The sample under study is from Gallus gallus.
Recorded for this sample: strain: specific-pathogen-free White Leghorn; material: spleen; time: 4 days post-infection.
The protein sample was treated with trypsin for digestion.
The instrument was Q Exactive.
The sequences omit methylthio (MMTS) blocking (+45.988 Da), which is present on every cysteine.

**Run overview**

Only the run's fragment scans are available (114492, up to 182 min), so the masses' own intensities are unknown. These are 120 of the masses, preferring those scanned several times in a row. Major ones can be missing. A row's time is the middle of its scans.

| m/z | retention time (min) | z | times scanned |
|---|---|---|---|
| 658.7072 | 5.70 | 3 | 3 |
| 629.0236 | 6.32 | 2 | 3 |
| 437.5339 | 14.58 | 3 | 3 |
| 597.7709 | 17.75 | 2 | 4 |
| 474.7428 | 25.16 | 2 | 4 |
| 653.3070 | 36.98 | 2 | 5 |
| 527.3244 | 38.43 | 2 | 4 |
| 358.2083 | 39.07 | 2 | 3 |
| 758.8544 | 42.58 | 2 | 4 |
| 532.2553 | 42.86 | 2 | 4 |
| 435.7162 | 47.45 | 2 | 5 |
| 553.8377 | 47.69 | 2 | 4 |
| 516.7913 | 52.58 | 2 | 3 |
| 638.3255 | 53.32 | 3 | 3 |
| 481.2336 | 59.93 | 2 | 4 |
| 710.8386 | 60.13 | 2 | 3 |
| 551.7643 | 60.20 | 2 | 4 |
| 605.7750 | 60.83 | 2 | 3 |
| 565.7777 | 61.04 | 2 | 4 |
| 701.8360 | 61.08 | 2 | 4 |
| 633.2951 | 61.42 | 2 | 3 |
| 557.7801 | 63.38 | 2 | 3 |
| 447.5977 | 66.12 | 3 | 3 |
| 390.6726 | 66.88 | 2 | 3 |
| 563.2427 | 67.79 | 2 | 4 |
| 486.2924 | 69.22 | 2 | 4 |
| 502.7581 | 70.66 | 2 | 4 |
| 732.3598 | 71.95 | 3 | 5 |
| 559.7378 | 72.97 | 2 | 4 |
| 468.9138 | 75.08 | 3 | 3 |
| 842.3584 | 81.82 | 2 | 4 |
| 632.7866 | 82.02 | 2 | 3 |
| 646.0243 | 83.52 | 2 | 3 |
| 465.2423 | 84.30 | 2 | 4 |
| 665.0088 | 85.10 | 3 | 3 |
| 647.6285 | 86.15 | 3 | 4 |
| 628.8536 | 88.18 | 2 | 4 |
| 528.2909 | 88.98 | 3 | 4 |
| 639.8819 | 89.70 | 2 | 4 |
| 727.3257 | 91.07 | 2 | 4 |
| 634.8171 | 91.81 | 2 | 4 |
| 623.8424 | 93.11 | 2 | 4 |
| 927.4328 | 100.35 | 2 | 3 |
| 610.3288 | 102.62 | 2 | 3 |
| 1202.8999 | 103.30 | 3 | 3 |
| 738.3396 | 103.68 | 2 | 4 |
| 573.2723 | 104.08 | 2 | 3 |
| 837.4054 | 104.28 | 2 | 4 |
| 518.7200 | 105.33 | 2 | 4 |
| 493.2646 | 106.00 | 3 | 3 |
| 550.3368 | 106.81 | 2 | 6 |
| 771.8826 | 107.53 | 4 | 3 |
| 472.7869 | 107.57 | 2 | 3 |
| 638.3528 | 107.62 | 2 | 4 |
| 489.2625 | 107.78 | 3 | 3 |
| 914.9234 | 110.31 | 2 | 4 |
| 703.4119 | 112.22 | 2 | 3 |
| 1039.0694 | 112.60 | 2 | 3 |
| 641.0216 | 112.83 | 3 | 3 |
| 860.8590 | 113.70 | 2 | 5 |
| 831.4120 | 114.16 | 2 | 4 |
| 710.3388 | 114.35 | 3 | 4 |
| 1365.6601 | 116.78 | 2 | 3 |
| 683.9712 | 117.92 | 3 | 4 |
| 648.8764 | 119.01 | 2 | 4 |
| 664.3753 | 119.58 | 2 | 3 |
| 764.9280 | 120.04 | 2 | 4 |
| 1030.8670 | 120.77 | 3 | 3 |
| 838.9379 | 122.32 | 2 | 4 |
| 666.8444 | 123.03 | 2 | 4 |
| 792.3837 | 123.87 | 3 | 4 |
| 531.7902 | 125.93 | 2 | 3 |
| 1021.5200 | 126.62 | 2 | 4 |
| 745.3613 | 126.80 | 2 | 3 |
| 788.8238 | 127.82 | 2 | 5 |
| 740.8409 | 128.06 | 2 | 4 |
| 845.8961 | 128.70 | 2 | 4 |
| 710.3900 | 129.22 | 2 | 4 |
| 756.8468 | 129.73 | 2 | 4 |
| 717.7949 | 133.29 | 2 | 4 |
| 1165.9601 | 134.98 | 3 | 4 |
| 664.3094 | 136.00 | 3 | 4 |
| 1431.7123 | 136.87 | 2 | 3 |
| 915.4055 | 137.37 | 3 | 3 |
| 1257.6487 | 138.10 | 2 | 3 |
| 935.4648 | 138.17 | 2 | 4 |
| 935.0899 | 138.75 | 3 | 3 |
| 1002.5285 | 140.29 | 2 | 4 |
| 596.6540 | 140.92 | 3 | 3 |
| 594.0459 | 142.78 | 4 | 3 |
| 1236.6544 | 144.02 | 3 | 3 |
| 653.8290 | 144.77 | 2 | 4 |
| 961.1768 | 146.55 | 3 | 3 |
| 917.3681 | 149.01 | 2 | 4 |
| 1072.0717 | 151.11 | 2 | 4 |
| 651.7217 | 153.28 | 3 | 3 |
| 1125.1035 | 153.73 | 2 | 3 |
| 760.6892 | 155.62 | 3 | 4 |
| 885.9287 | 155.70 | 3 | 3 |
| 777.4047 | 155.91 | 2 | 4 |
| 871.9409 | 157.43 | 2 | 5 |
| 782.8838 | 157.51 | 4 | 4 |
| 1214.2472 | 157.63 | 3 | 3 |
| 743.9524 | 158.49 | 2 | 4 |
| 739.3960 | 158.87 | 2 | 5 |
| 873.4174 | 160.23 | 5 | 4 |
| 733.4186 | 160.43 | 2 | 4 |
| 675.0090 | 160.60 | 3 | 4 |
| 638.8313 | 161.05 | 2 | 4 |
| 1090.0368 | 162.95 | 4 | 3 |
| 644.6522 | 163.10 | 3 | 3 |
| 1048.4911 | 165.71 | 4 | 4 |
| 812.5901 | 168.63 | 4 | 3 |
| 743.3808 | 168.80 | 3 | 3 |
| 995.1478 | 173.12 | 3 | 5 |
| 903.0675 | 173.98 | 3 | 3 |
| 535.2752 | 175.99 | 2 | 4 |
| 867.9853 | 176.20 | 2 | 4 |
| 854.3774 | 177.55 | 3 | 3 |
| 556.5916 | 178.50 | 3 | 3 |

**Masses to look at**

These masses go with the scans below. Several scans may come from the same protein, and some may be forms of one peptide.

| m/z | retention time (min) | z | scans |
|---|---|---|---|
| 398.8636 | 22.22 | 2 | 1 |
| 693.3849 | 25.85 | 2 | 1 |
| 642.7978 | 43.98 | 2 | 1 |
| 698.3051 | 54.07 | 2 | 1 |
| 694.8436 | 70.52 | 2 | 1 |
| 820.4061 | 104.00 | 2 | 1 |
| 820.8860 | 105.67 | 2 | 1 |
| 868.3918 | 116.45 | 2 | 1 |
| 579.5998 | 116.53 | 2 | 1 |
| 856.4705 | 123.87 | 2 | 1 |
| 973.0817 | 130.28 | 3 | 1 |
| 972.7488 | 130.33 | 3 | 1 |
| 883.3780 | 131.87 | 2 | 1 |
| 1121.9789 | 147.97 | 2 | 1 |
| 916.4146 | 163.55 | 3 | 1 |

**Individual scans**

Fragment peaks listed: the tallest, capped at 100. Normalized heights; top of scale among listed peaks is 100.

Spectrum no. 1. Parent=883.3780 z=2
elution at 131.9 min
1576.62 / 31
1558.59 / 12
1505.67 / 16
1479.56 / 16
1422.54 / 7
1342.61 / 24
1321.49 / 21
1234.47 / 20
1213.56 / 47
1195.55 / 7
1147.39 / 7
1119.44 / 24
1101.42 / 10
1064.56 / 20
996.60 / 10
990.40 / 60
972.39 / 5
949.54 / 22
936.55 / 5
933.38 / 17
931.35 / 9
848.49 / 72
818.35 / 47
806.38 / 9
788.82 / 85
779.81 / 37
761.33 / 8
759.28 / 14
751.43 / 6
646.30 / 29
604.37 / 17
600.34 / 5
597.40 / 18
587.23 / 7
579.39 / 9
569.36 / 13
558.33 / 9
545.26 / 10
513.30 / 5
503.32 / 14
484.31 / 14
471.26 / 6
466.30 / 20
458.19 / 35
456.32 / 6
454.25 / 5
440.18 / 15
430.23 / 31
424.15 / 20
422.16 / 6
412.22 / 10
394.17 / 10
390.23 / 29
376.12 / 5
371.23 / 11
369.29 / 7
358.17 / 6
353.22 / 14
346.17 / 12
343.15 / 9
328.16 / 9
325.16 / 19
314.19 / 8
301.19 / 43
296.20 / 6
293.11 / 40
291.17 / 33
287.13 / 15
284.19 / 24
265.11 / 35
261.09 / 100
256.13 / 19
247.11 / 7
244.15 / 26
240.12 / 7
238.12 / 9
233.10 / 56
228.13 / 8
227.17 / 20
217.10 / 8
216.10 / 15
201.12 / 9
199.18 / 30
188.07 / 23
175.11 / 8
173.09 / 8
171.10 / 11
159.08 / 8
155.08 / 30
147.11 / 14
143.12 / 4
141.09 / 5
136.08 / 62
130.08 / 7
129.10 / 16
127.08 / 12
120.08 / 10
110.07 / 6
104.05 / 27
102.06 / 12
Proposed peptides:
1) MEYECDTPFTLVGSK, near certain
Assignments:
- 261.09: b2
- 848.49: y8
- 136.08: Y immonium
- 233.10: a2
- 1213.56: y11
- 291.17: y3
- 390.23: y4
- 104.05: M immonium
- 1342.61: y12
- 949.54: y9
- 1064.56: y10
- 424.15: b3
- 604.37: y6
- 1505.67: y13
- 503.32: y5
- 147.11: y1
- 102.06: E immonium
- 346.17: TPF internal
- 371.23: TLVG internal
- 120.08: F immonium
- 558.33: PFTLV internal
- 328.16: TPF-H2O internal
- 1195.55: y11-H2O
- 751.43: y7

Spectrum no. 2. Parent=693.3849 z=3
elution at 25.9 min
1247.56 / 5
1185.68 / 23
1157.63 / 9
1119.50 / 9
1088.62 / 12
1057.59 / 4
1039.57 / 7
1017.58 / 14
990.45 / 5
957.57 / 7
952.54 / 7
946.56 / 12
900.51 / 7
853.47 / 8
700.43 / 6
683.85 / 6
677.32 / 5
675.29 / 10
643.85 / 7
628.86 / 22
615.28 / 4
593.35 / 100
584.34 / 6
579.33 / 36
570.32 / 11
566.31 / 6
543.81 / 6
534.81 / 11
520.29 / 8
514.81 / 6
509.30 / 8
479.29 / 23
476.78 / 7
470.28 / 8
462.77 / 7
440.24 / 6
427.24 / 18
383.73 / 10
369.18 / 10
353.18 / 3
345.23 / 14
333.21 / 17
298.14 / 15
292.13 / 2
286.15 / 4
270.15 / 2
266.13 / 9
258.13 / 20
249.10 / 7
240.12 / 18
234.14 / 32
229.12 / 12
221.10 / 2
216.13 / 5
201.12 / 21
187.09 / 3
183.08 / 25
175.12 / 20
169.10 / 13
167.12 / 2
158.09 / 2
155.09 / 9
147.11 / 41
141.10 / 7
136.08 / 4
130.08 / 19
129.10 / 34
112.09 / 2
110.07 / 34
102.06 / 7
Proposed peptides: none found

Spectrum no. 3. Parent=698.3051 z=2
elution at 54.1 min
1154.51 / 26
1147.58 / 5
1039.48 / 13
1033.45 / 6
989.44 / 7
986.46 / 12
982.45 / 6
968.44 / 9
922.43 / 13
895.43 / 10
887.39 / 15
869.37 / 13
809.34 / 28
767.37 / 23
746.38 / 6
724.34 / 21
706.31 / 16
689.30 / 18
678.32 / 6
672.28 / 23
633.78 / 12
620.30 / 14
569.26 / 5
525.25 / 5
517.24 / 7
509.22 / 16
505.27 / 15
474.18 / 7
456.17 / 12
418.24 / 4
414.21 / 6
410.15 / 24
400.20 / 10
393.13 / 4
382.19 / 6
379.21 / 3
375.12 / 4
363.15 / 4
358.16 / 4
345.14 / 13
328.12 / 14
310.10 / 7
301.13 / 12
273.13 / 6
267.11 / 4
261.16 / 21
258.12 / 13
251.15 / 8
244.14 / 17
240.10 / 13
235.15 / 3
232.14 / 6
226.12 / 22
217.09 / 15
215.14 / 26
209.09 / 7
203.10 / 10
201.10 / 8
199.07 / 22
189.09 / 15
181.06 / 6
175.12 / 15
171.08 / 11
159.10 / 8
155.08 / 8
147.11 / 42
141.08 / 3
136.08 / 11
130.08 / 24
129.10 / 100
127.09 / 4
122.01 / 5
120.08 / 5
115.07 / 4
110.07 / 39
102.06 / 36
Proposed peptides:
1) ESEQLHYVCNK, near certain
Assignments:
- 110.07: H immonium
- 102.06: a1
- 809.34: y6
- 410.15: y3
- 672.28: y5
- 199.07: b2-H2O
- 261.16: y2
- 689.30: precursor-H2O^2+
- 706.31: b6-H2O
- 509.22: y4
- 887.39: b7
- 189.09: a2
- 328.12: b3-H2O
- 922.43: y7
- 869.37: b7-H2O
- 345.14: SEQ internal
- 456.17: b4-H2O
- 986.46: b8
- 633.78: y10^2+
- 136.08: Y immonium
- 968.44: b8-H2O
- 474.18: b4
- 517.24: y8-NH3^2+
- 414.21: LHY internal
- 569.26: b5-H2O
- 393.13: y3-NH3
- 379.21: QLH internal

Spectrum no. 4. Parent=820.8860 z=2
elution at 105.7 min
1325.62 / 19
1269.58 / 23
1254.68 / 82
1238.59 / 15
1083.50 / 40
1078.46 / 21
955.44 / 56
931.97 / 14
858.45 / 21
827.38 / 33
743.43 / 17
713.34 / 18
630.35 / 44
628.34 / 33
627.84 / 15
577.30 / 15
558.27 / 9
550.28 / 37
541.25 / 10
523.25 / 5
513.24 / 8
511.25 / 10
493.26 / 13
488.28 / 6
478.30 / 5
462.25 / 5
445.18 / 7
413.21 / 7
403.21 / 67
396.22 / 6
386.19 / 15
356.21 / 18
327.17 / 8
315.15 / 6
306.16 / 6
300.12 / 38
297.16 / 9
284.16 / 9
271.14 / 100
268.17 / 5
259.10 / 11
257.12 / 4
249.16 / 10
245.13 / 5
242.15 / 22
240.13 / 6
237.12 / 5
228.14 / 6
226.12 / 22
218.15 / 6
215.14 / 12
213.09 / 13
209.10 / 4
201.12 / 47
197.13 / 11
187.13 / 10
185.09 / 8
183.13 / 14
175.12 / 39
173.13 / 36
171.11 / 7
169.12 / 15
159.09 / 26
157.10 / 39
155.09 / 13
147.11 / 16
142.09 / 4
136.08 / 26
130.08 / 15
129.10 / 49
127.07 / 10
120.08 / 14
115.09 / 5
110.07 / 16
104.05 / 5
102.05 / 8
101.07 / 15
Proposed peptides:
1) LSGNWQQNYFPMR, near certain
Assignments:
- 403.21: y3
- 955.44: y7
- 201.12: b2
- 1083.50: y8
- 175.12: y1
- 550.28: y4
- 173.13: a2
- 827.38: y6
- 136.08: Y immonium
- 159.09: W immonium
- 1269.58: y9
- 713.34: y5
- 101.07: Q immonium
- 386.19: y3-NH3
- 120.08: F immonium
- 259.10: SGN internal
- 541.25: b5-NH3
- 558.27: b5
- 445.18: SGNW internal
- 240.13: b3-H2O
- 306.16: y2
- 104.05: M immonium

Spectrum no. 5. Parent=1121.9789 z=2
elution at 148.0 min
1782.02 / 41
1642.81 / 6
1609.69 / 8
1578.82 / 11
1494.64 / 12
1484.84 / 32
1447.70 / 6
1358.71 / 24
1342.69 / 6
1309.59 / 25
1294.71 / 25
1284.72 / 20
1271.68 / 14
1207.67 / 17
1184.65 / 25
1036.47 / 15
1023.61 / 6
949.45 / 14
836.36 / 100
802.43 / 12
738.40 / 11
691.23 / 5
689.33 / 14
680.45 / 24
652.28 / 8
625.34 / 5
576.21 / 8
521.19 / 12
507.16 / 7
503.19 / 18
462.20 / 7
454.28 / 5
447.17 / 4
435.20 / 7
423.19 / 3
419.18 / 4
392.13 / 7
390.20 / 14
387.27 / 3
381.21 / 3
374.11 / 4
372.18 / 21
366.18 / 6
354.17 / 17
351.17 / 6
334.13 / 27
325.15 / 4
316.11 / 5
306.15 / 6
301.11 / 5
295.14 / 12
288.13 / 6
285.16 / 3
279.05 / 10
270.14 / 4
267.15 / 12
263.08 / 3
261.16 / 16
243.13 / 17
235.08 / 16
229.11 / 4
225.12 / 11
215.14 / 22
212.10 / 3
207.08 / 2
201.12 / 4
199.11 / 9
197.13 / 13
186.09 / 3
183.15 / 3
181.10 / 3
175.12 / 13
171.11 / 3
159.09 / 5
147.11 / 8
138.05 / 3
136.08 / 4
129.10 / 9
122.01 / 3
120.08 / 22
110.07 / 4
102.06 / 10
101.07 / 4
Proposed peptides:
1) EIECLDGQWSSLPSCIENK, near certain
Assignments:
- 836.36: y7
- 1309.59: y11
- 215.14: a2
- 372.18: b3
- 243.13: b2
- 354.17: b3-H2O
- 261.16: y2
- 1036.47: y9
- 390.20: y3
- 949.45: y8
- 1494.64: y13
- 225.12: b2-H2O
- 102.06: a1
- 129.10: y1-H2O
- 147.11: y1
- 1609.69: y14
- 652.28: y5
- 576.21: PSCIE internal
- 392.13: IEC internal
- 507.16: ECLD internal
- 301.11: DGQ internal
- 159.09: W immonium
- 447.17: LPSC internal
- 101.07: Q immonium

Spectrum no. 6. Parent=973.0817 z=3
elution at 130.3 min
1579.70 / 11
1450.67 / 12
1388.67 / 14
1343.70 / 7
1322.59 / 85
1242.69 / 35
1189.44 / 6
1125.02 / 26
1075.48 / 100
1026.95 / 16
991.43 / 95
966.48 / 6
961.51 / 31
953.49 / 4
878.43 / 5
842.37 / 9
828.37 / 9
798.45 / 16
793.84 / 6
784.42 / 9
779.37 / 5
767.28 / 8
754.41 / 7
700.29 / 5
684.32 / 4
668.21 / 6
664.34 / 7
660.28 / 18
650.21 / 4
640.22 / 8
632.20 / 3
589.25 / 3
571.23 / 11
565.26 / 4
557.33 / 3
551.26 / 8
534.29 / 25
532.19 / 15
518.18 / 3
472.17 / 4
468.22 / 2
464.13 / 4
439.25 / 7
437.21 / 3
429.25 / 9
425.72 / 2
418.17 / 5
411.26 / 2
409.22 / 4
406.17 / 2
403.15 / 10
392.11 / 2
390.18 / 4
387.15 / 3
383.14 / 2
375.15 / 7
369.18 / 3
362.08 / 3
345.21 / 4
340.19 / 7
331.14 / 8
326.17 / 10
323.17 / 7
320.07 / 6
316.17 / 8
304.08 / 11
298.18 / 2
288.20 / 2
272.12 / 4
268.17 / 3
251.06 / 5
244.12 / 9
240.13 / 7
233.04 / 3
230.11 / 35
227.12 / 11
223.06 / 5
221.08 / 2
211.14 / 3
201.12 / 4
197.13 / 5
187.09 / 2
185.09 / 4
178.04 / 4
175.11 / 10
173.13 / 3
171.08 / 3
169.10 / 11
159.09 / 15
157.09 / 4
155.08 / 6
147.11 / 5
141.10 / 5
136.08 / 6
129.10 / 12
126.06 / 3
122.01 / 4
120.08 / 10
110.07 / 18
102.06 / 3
Proposed peptides:
1) CTSSGWVPAPGCVEKPCDYPAVENIR as its M+1 isotope, very likely
Assignments:
- 1075.48: y19^2+
- 991.43: y17^2+
- 1322.59: y11
- 961.51: y8
- 1125.02: y20^2+
- 660.28: PGCVEK internal
- 798.45: y7
- 1026.95: y18^2+
- 159.09: W immonium
- 532.19: PGCVE internal
- 1450.67: y12
- 304.08: PGC internal
- 571.23: PAPGCV internal
- 403.15: PGCV internal
- 767.28: b7
- 640.22: a6
- 331.14: SGW internal
- 375.15: KPC internal
- 323.17: PAPG internal
- 668.21: b6
- 320.07: b3-H2O
- 155.08: PG internal
- 136.08: Y immonium
- 251.06: b2
- 223.06: a2
- 197.13: VP internal
- 418.17: SSGW internal
- 472.17: PAPGC internal
- 650.21: b6-H2O
- 122.01: a1
- 464.13: b5-H2O
- 233.04: b2-H2O
- 362.08: PCD internal
- 268.17: VPA internal
- 288.20: y2

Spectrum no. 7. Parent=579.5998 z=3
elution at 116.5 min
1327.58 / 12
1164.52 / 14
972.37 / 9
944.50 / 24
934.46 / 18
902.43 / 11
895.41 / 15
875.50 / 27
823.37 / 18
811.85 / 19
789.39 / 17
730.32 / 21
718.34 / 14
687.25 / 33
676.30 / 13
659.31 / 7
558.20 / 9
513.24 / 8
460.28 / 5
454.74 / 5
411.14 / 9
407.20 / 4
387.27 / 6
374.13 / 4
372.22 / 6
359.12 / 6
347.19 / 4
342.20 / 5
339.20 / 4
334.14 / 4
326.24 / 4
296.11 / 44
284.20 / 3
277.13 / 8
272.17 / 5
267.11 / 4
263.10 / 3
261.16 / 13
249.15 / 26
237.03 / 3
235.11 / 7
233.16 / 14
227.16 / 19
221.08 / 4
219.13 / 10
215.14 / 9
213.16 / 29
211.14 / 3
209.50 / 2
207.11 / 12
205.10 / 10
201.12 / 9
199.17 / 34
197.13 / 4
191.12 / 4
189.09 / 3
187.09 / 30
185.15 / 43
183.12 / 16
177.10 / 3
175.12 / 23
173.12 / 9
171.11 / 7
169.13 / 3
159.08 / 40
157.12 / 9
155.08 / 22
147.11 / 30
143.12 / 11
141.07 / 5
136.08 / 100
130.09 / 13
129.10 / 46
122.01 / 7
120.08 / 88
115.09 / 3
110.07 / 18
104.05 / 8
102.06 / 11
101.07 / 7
Proposed peptides:
1) LYSRPGDFIEFDCK as its M+1 isotope, near certain
Assignments:
- 136.08: Y immonium
- 120.08: F immonium
- 129.10: y1-H2O
- 296.11: y2
- 687.25: y5
- 147.11: y1
- 730.32: y12^2+
- 811.85: y13^2+
- 789.39: b7
- 130.09: y1-NH3
- 102.06: E immonium
- 411.14: y3
- 558.20: y4
- 407.20: YSR internal

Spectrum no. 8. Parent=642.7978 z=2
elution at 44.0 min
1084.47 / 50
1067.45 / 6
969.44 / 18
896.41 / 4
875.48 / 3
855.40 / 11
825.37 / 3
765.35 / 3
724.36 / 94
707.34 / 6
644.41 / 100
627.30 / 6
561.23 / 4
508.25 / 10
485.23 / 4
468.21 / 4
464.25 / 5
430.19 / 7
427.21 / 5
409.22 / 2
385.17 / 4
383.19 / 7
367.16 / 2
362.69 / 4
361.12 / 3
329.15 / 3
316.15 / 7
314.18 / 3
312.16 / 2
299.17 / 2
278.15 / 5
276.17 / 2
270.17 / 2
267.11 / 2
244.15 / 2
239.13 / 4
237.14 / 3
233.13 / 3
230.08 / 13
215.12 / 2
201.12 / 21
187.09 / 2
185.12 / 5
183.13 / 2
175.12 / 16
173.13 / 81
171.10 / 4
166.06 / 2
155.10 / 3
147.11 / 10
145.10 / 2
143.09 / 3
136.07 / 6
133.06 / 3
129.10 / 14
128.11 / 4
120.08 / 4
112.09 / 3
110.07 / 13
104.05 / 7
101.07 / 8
Proposed peptides:
1) TVDNMPYSTTR, near certain
Assignments:
- 724.36: y6
- 173.13: a2
- 1084.47: y9
- 201.12: b2
- 969.44: y8
- 175.12: y1
- 230.08: DN internal
- 855.40: y7
- 316.15: b3
- 430.19: b4
- 104.05: M immonium
- 136.07: Y immonium
- 1067.45: y9-NH3
- 707.34: y6-NH3
- 627.30: y5
- 464.25: y4
- 561.23: b5
- 362.69: y6^2+
- 361.12: DNM internal
- 329.15: VDN internal
- 276.17: y2

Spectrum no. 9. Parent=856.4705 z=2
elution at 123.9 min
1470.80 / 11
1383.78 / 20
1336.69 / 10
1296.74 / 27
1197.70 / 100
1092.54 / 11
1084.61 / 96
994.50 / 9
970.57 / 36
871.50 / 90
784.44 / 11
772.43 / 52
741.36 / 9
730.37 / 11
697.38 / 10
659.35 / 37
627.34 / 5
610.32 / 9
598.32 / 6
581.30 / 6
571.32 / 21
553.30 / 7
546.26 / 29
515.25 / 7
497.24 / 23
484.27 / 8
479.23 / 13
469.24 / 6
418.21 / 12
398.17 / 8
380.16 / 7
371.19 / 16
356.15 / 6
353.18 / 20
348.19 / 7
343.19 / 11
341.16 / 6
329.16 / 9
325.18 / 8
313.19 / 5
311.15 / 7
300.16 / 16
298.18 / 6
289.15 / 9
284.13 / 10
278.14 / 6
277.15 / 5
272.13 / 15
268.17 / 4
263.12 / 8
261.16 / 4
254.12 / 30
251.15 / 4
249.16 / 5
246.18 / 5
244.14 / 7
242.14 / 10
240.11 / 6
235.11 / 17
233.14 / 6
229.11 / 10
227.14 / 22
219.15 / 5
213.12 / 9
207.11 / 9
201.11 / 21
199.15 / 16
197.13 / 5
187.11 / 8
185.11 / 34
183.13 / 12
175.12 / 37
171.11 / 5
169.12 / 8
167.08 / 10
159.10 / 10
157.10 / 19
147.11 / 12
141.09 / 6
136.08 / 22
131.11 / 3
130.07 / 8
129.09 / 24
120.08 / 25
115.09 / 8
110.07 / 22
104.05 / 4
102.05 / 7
Proposed peptides:
1) GSPSSVLNVVLLQQDR, near certain
Assignments:
- 1197.70: y10
- 1084.61: y9
- 871.50: y7
- 772.43: y6
- 175.12: y1
- 659.35: y5
- 970.57: y8
- 546.26: y4
- 497.24: b6-H2O
- 1383.78: y12
- 371.19: PSSV internal
- 272.13: y2-H2O
- 418.21: y3
- 784.44: y14^2+
- 610.32: b7-H2O
- 484.27: PSSVL internal
- 398.17: b5-H2O
- 515.25: b6
- 598.32: PSSVLN internal
- 313.19: NVV internal

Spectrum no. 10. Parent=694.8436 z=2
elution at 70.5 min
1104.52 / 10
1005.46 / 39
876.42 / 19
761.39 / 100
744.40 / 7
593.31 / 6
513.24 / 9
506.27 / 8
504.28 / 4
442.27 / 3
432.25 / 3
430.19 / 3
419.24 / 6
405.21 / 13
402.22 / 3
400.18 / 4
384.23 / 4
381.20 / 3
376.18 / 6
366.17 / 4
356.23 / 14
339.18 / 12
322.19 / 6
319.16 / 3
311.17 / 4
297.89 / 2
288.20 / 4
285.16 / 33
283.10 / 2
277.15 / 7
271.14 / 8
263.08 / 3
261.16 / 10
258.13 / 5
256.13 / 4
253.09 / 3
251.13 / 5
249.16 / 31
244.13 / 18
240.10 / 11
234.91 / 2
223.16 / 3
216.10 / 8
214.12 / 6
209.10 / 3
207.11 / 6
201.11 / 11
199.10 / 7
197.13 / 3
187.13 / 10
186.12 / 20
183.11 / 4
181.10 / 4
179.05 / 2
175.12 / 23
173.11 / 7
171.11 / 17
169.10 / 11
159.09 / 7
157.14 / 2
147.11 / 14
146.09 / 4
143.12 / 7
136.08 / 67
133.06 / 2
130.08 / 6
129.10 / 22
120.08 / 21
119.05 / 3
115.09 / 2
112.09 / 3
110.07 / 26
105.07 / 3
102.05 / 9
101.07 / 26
Proposed peptides:
1) IGNVEDPASSPFR, near certain
Assignments:
- 761.39: y7
- 1005.46: y9
- 285.16: b3
- 175.12: y1
- 120.08: F immonium
- 876.42: y8
- 171.11: b2
- 356.23: a4
- 1104.52: y10
- 271.14: GNV internal
- 506.27: y4
- 143.12: a2
- 419.24: y3
- 322.19: y2
- 593.31: y5
- 400.18: GNVE internal
- 384.23: b4
- 256.13: PAS internal
- 402.22: y3-NH3
- 381.20: y7^2+
- 112.09: R-NH3 immonium

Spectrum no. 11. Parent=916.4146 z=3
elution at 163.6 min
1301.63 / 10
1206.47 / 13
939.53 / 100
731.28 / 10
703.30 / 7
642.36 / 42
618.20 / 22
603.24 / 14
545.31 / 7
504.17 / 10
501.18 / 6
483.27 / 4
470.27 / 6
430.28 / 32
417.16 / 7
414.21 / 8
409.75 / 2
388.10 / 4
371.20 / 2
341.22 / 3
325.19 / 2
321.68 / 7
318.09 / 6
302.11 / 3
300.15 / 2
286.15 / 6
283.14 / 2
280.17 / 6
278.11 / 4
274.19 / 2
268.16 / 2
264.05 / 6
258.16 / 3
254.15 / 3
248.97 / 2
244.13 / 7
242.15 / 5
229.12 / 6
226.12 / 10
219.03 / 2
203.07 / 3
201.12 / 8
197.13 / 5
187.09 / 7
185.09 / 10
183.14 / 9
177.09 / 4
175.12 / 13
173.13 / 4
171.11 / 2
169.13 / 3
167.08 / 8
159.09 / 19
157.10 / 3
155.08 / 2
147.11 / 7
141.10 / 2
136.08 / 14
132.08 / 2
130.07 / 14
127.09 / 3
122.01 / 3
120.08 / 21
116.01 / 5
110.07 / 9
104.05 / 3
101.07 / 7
Proposed peptides:
1) WDSDVPQCQDIICNVPSIPN(deam)GVVR, very likely
Assignments:
- 939.53: y9
- 642.36: y6
- 430.28: y4
- 618.20: PQCQD internal
- 159.09: W immonium
- 603.24: b5
- 175.12: y1
- 504.17: b4
- 185.09: PS internal
- 1301.63: y12
- 226.12: PQ internal
- 731.28: PQCQDI internal
- 167.08: PS-H2O internal
- 201.12: SI internal
- 417.16: DSDV internal
- 101.07: Q immonium
- 321.68: y6^2+
- 545.31: y5
- 264.05: CN internal
- 229.12: DI internal
- 318.09: DSD internal
- 470.27: y9^2+
- 197.13: VP internal
- 173.13: SI-CO internal
- 157.10: GV internal
- 169.13: VP-CO internal
- 302.11: b2
- 203.07: DS internal
- 274.19: y2
- 325.19: VPQ internal

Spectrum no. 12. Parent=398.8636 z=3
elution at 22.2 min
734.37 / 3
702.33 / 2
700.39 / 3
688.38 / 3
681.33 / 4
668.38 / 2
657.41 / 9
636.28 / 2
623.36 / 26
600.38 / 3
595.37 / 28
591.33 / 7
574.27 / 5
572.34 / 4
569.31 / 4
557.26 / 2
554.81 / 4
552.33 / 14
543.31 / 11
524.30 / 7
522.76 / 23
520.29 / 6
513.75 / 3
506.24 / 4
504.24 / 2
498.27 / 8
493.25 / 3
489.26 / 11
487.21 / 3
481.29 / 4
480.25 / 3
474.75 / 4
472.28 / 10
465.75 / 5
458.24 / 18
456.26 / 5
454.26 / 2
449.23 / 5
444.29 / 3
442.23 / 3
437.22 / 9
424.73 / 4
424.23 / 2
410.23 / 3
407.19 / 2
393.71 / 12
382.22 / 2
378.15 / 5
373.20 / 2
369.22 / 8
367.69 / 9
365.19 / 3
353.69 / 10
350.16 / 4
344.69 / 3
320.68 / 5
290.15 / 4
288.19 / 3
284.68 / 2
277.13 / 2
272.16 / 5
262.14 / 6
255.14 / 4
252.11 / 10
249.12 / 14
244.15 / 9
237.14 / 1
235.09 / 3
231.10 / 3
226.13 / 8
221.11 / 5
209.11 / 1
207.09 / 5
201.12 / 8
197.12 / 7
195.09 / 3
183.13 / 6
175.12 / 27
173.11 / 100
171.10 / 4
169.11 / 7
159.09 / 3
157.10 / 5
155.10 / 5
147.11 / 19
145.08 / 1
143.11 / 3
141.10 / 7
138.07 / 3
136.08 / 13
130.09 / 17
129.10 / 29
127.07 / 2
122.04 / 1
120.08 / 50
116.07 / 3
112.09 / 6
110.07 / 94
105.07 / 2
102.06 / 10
Proposed peptides:
1) HNLQQHFDR, near certain
Assignments:
- 110.07: H immonium
- 120.08: F immonium
- 175.12: y1
- 252.11: b2
- 437.22: y3
- 112.09: R-NH3 immonium
- 574.27: y4
- 290.15: y2
- 365.19: b3
- 493.25: b4
- 407.19: y6-NH3^2+
- 702.33: y5

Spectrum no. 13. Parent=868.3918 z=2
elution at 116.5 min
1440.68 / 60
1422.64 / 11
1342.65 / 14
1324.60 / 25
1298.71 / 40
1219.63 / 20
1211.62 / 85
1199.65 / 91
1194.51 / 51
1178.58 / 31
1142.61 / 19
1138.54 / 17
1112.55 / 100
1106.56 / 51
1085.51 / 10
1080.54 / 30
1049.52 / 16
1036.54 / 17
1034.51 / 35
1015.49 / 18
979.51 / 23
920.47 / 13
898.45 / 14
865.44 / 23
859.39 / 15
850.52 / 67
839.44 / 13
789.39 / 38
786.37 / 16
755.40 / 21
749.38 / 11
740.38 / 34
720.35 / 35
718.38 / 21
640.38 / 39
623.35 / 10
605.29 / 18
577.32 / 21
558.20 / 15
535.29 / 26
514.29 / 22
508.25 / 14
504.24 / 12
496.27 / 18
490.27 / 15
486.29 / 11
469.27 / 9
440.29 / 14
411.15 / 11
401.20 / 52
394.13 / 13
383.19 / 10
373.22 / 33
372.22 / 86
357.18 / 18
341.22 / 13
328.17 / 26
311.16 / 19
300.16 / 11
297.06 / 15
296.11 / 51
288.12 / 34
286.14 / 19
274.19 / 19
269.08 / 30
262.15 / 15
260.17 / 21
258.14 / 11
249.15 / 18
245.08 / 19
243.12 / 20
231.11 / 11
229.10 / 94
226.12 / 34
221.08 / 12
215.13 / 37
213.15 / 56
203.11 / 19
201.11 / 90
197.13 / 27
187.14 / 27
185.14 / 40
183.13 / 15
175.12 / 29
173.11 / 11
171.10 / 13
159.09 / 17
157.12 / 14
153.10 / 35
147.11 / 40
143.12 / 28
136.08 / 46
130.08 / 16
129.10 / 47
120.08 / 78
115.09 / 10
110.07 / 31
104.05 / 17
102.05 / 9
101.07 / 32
Proposed peptides:
1) LYSRPGDFIEFDCK, very likely
Assignments:
- 120.08: F immonium
- 1440.68: b12
- 296.11: y2
- 136.08: Y immonium
- 147.11: y1
- 789.39: b7
- 1178.58: b10
- 558.20: y4
- 859.39: precursor-H2O^2+

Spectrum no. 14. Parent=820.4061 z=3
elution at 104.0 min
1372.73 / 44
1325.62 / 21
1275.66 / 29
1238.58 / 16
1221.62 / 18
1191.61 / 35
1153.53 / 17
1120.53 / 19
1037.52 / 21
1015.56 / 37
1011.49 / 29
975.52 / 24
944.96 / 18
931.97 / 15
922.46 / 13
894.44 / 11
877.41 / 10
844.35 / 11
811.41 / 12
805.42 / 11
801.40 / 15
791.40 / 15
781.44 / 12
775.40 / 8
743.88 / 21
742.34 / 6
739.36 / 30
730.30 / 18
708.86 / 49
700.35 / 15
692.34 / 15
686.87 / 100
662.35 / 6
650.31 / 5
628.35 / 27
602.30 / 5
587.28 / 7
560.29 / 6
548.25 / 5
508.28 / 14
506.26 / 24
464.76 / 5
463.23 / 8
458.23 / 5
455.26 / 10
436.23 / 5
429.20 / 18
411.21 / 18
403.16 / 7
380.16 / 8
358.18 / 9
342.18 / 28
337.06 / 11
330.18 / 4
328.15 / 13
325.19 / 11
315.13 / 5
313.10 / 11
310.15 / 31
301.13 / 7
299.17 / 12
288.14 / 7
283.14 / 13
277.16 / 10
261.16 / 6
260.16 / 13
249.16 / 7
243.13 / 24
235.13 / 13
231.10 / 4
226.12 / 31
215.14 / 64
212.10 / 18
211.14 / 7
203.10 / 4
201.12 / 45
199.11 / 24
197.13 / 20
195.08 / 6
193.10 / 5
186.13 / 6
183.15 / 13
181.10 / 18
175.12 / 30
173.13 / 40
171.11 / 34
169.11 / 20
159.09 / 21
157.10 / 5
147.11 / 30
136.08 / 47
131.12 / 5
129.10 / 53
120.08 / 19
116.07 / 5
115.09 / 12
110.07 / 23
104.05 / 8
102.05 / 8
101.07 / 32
Proposed peptides:
1) EIPTETWDNPPYPHGTLVTYK as its M+1 isotope, very likely
Assignments:
- 686.87: y12^2+
- 215.14: a2
- 136.08: Y immonium
- 1372.73: y12
- 1015.56: y9
- 739.36: y19^3+
- 147.11: y1
- 1275.66: y11
- 110.07: H immonium
- 159.09: W immonium
- 743.88: y13^2+
- 944.96: y16^2+
- 429.20: PTET internal
- 730.30: PTETWD internal
- 801.40: y14^2+
- 508.28: y9^2+
- 328.15: PTE internal
- 781.44: y7
- 894.44: y15^2+
- 358.18: PPY internal
- 403.16: TWD internal

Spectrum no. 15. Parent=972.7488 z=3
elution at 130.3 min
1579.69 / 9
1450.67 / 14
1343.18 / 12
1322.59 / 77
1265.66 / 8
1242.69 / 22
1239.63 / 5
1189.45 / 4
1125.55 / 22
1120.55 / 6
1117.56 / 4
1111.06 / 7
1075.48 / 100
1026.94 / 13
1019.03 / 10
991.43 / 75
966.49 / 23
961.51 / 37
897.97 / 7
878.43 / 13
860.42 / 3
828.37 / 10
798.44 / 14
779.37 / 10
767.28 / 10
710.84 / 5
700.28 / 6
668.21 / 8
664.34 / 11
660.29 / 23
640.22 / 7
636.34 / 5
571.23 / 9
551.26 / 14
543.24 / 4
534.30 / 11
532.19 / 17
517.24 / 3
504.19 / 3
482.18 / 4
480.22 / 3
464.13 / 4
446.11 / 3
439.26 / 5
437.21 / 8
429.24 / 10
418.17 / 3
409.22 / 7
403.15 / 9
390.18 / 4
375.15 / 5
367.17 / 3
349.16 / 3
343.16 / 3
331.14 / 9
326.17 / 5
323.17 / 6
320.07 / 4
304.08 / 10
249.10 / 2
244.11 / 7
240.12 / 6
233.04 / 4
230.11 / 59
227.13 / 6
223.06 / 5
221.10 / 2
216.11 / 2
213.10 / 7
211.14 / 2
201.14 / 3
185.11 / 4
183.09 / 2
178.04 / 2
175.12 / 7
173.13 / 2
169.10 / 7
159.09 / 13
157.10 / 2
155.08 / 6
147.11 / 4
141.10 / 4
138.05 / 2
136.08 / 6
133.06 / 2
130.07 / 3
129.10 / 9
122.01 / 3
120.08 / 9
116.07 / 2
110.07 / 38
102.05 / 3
Proposed peptides:
1) CTSSGWVPAPGCVEKPCDYPAVENIR, very likely
Assignments:
- 1075.48: y19^2+
- 1322.59: y11
- 991.43: y17^2+
- 961.51: y8
- 660.29: PGCVEK internal
- 532.19: PGCVE internal
- 798.44: y7
- 1450.67: y12
- 159.09: W immonium
- 1026.94: y18^2+
- 304.08: PGC internal
- 767.28: b7
- 403.15: PGCV internal
- 1579.69: y13
- 331.14: SGW internal
- 571.23: PAPGCV internal
- 668.21: b6
- 175.12: y1
- 169.10: PA internal
- 640.22: a6
- 323.17: PAPG internal
- 155.08: PG internal
- 136.08: Y immonium
- 375.15: KPC internal
- 223.06: a2
- 233.04: b2-H2O
- 320.07: b3-H2O
- 464.13: b5-H2O
- 141.10: PA-CO internal
- 504.19: EKPC internal
- 122.01: a1
- 102.05: E immonium
- 418.17: SSGW internal

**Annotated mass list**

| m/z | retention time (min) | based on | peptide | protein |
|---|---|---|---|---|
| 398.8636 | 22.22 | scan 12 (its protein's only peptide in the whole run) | HNLQQHFDR | RBL2 (rests on one peptide) |
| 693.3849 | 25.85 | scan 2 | unlabelled | - |
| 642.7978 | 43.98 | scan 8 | TVDNMPYSTTR | CFH |
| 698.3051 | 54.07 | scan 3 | ESEQLHYVCNK | CFH |
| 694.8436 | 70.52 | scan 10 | IGNVEDPASSPFR | CFH |
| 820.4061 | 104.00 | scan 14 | EIPTETWDNPPYPHGTLVTYK as its M+1 isotope | CFH |
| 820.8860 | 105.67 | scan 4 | LSGNWQQNYFPMR | CFH |
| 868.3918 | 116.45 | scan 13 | LYSRPGDFIEFDCK | CFH |
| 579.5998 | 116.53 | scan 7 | LYSRPGDFIEFDCK as its M+1 isotope | CFH |
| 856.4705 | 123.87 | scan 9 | GSPSSVLNVVLLQQDR | CFH |
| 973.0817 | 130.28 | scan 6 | CTSSGWVPAPGCVEKPCDYPAVENIR as its M+1 isotope | CFH |
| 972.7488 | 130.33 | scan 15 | CTSSGWVPAPGCVEKPCDYPAVENIR | CFH |
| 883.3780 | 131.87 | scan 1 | MEYECDTPFTLVGSK | CFH |
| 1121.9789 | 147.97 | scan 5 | EIECLDGQWSSLPSCIENK | CFH |
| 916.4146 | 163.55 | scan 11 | WDSDVPQCQDIICNVPSIPN(deam)GVVR | CFH |

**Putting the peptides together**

- Scans 1, 3, 4, 5, 6, 7, 8, 9, 10, 11, 13, 14 and 15: 11 peptides of Complement factor H (CFH, A0A8V0YEL1). These scans cover residues 32-52, 199-222, 230-240, 312-350, 544-554, 657-690, 694-709 and 1197-1223 of its 1357 residues.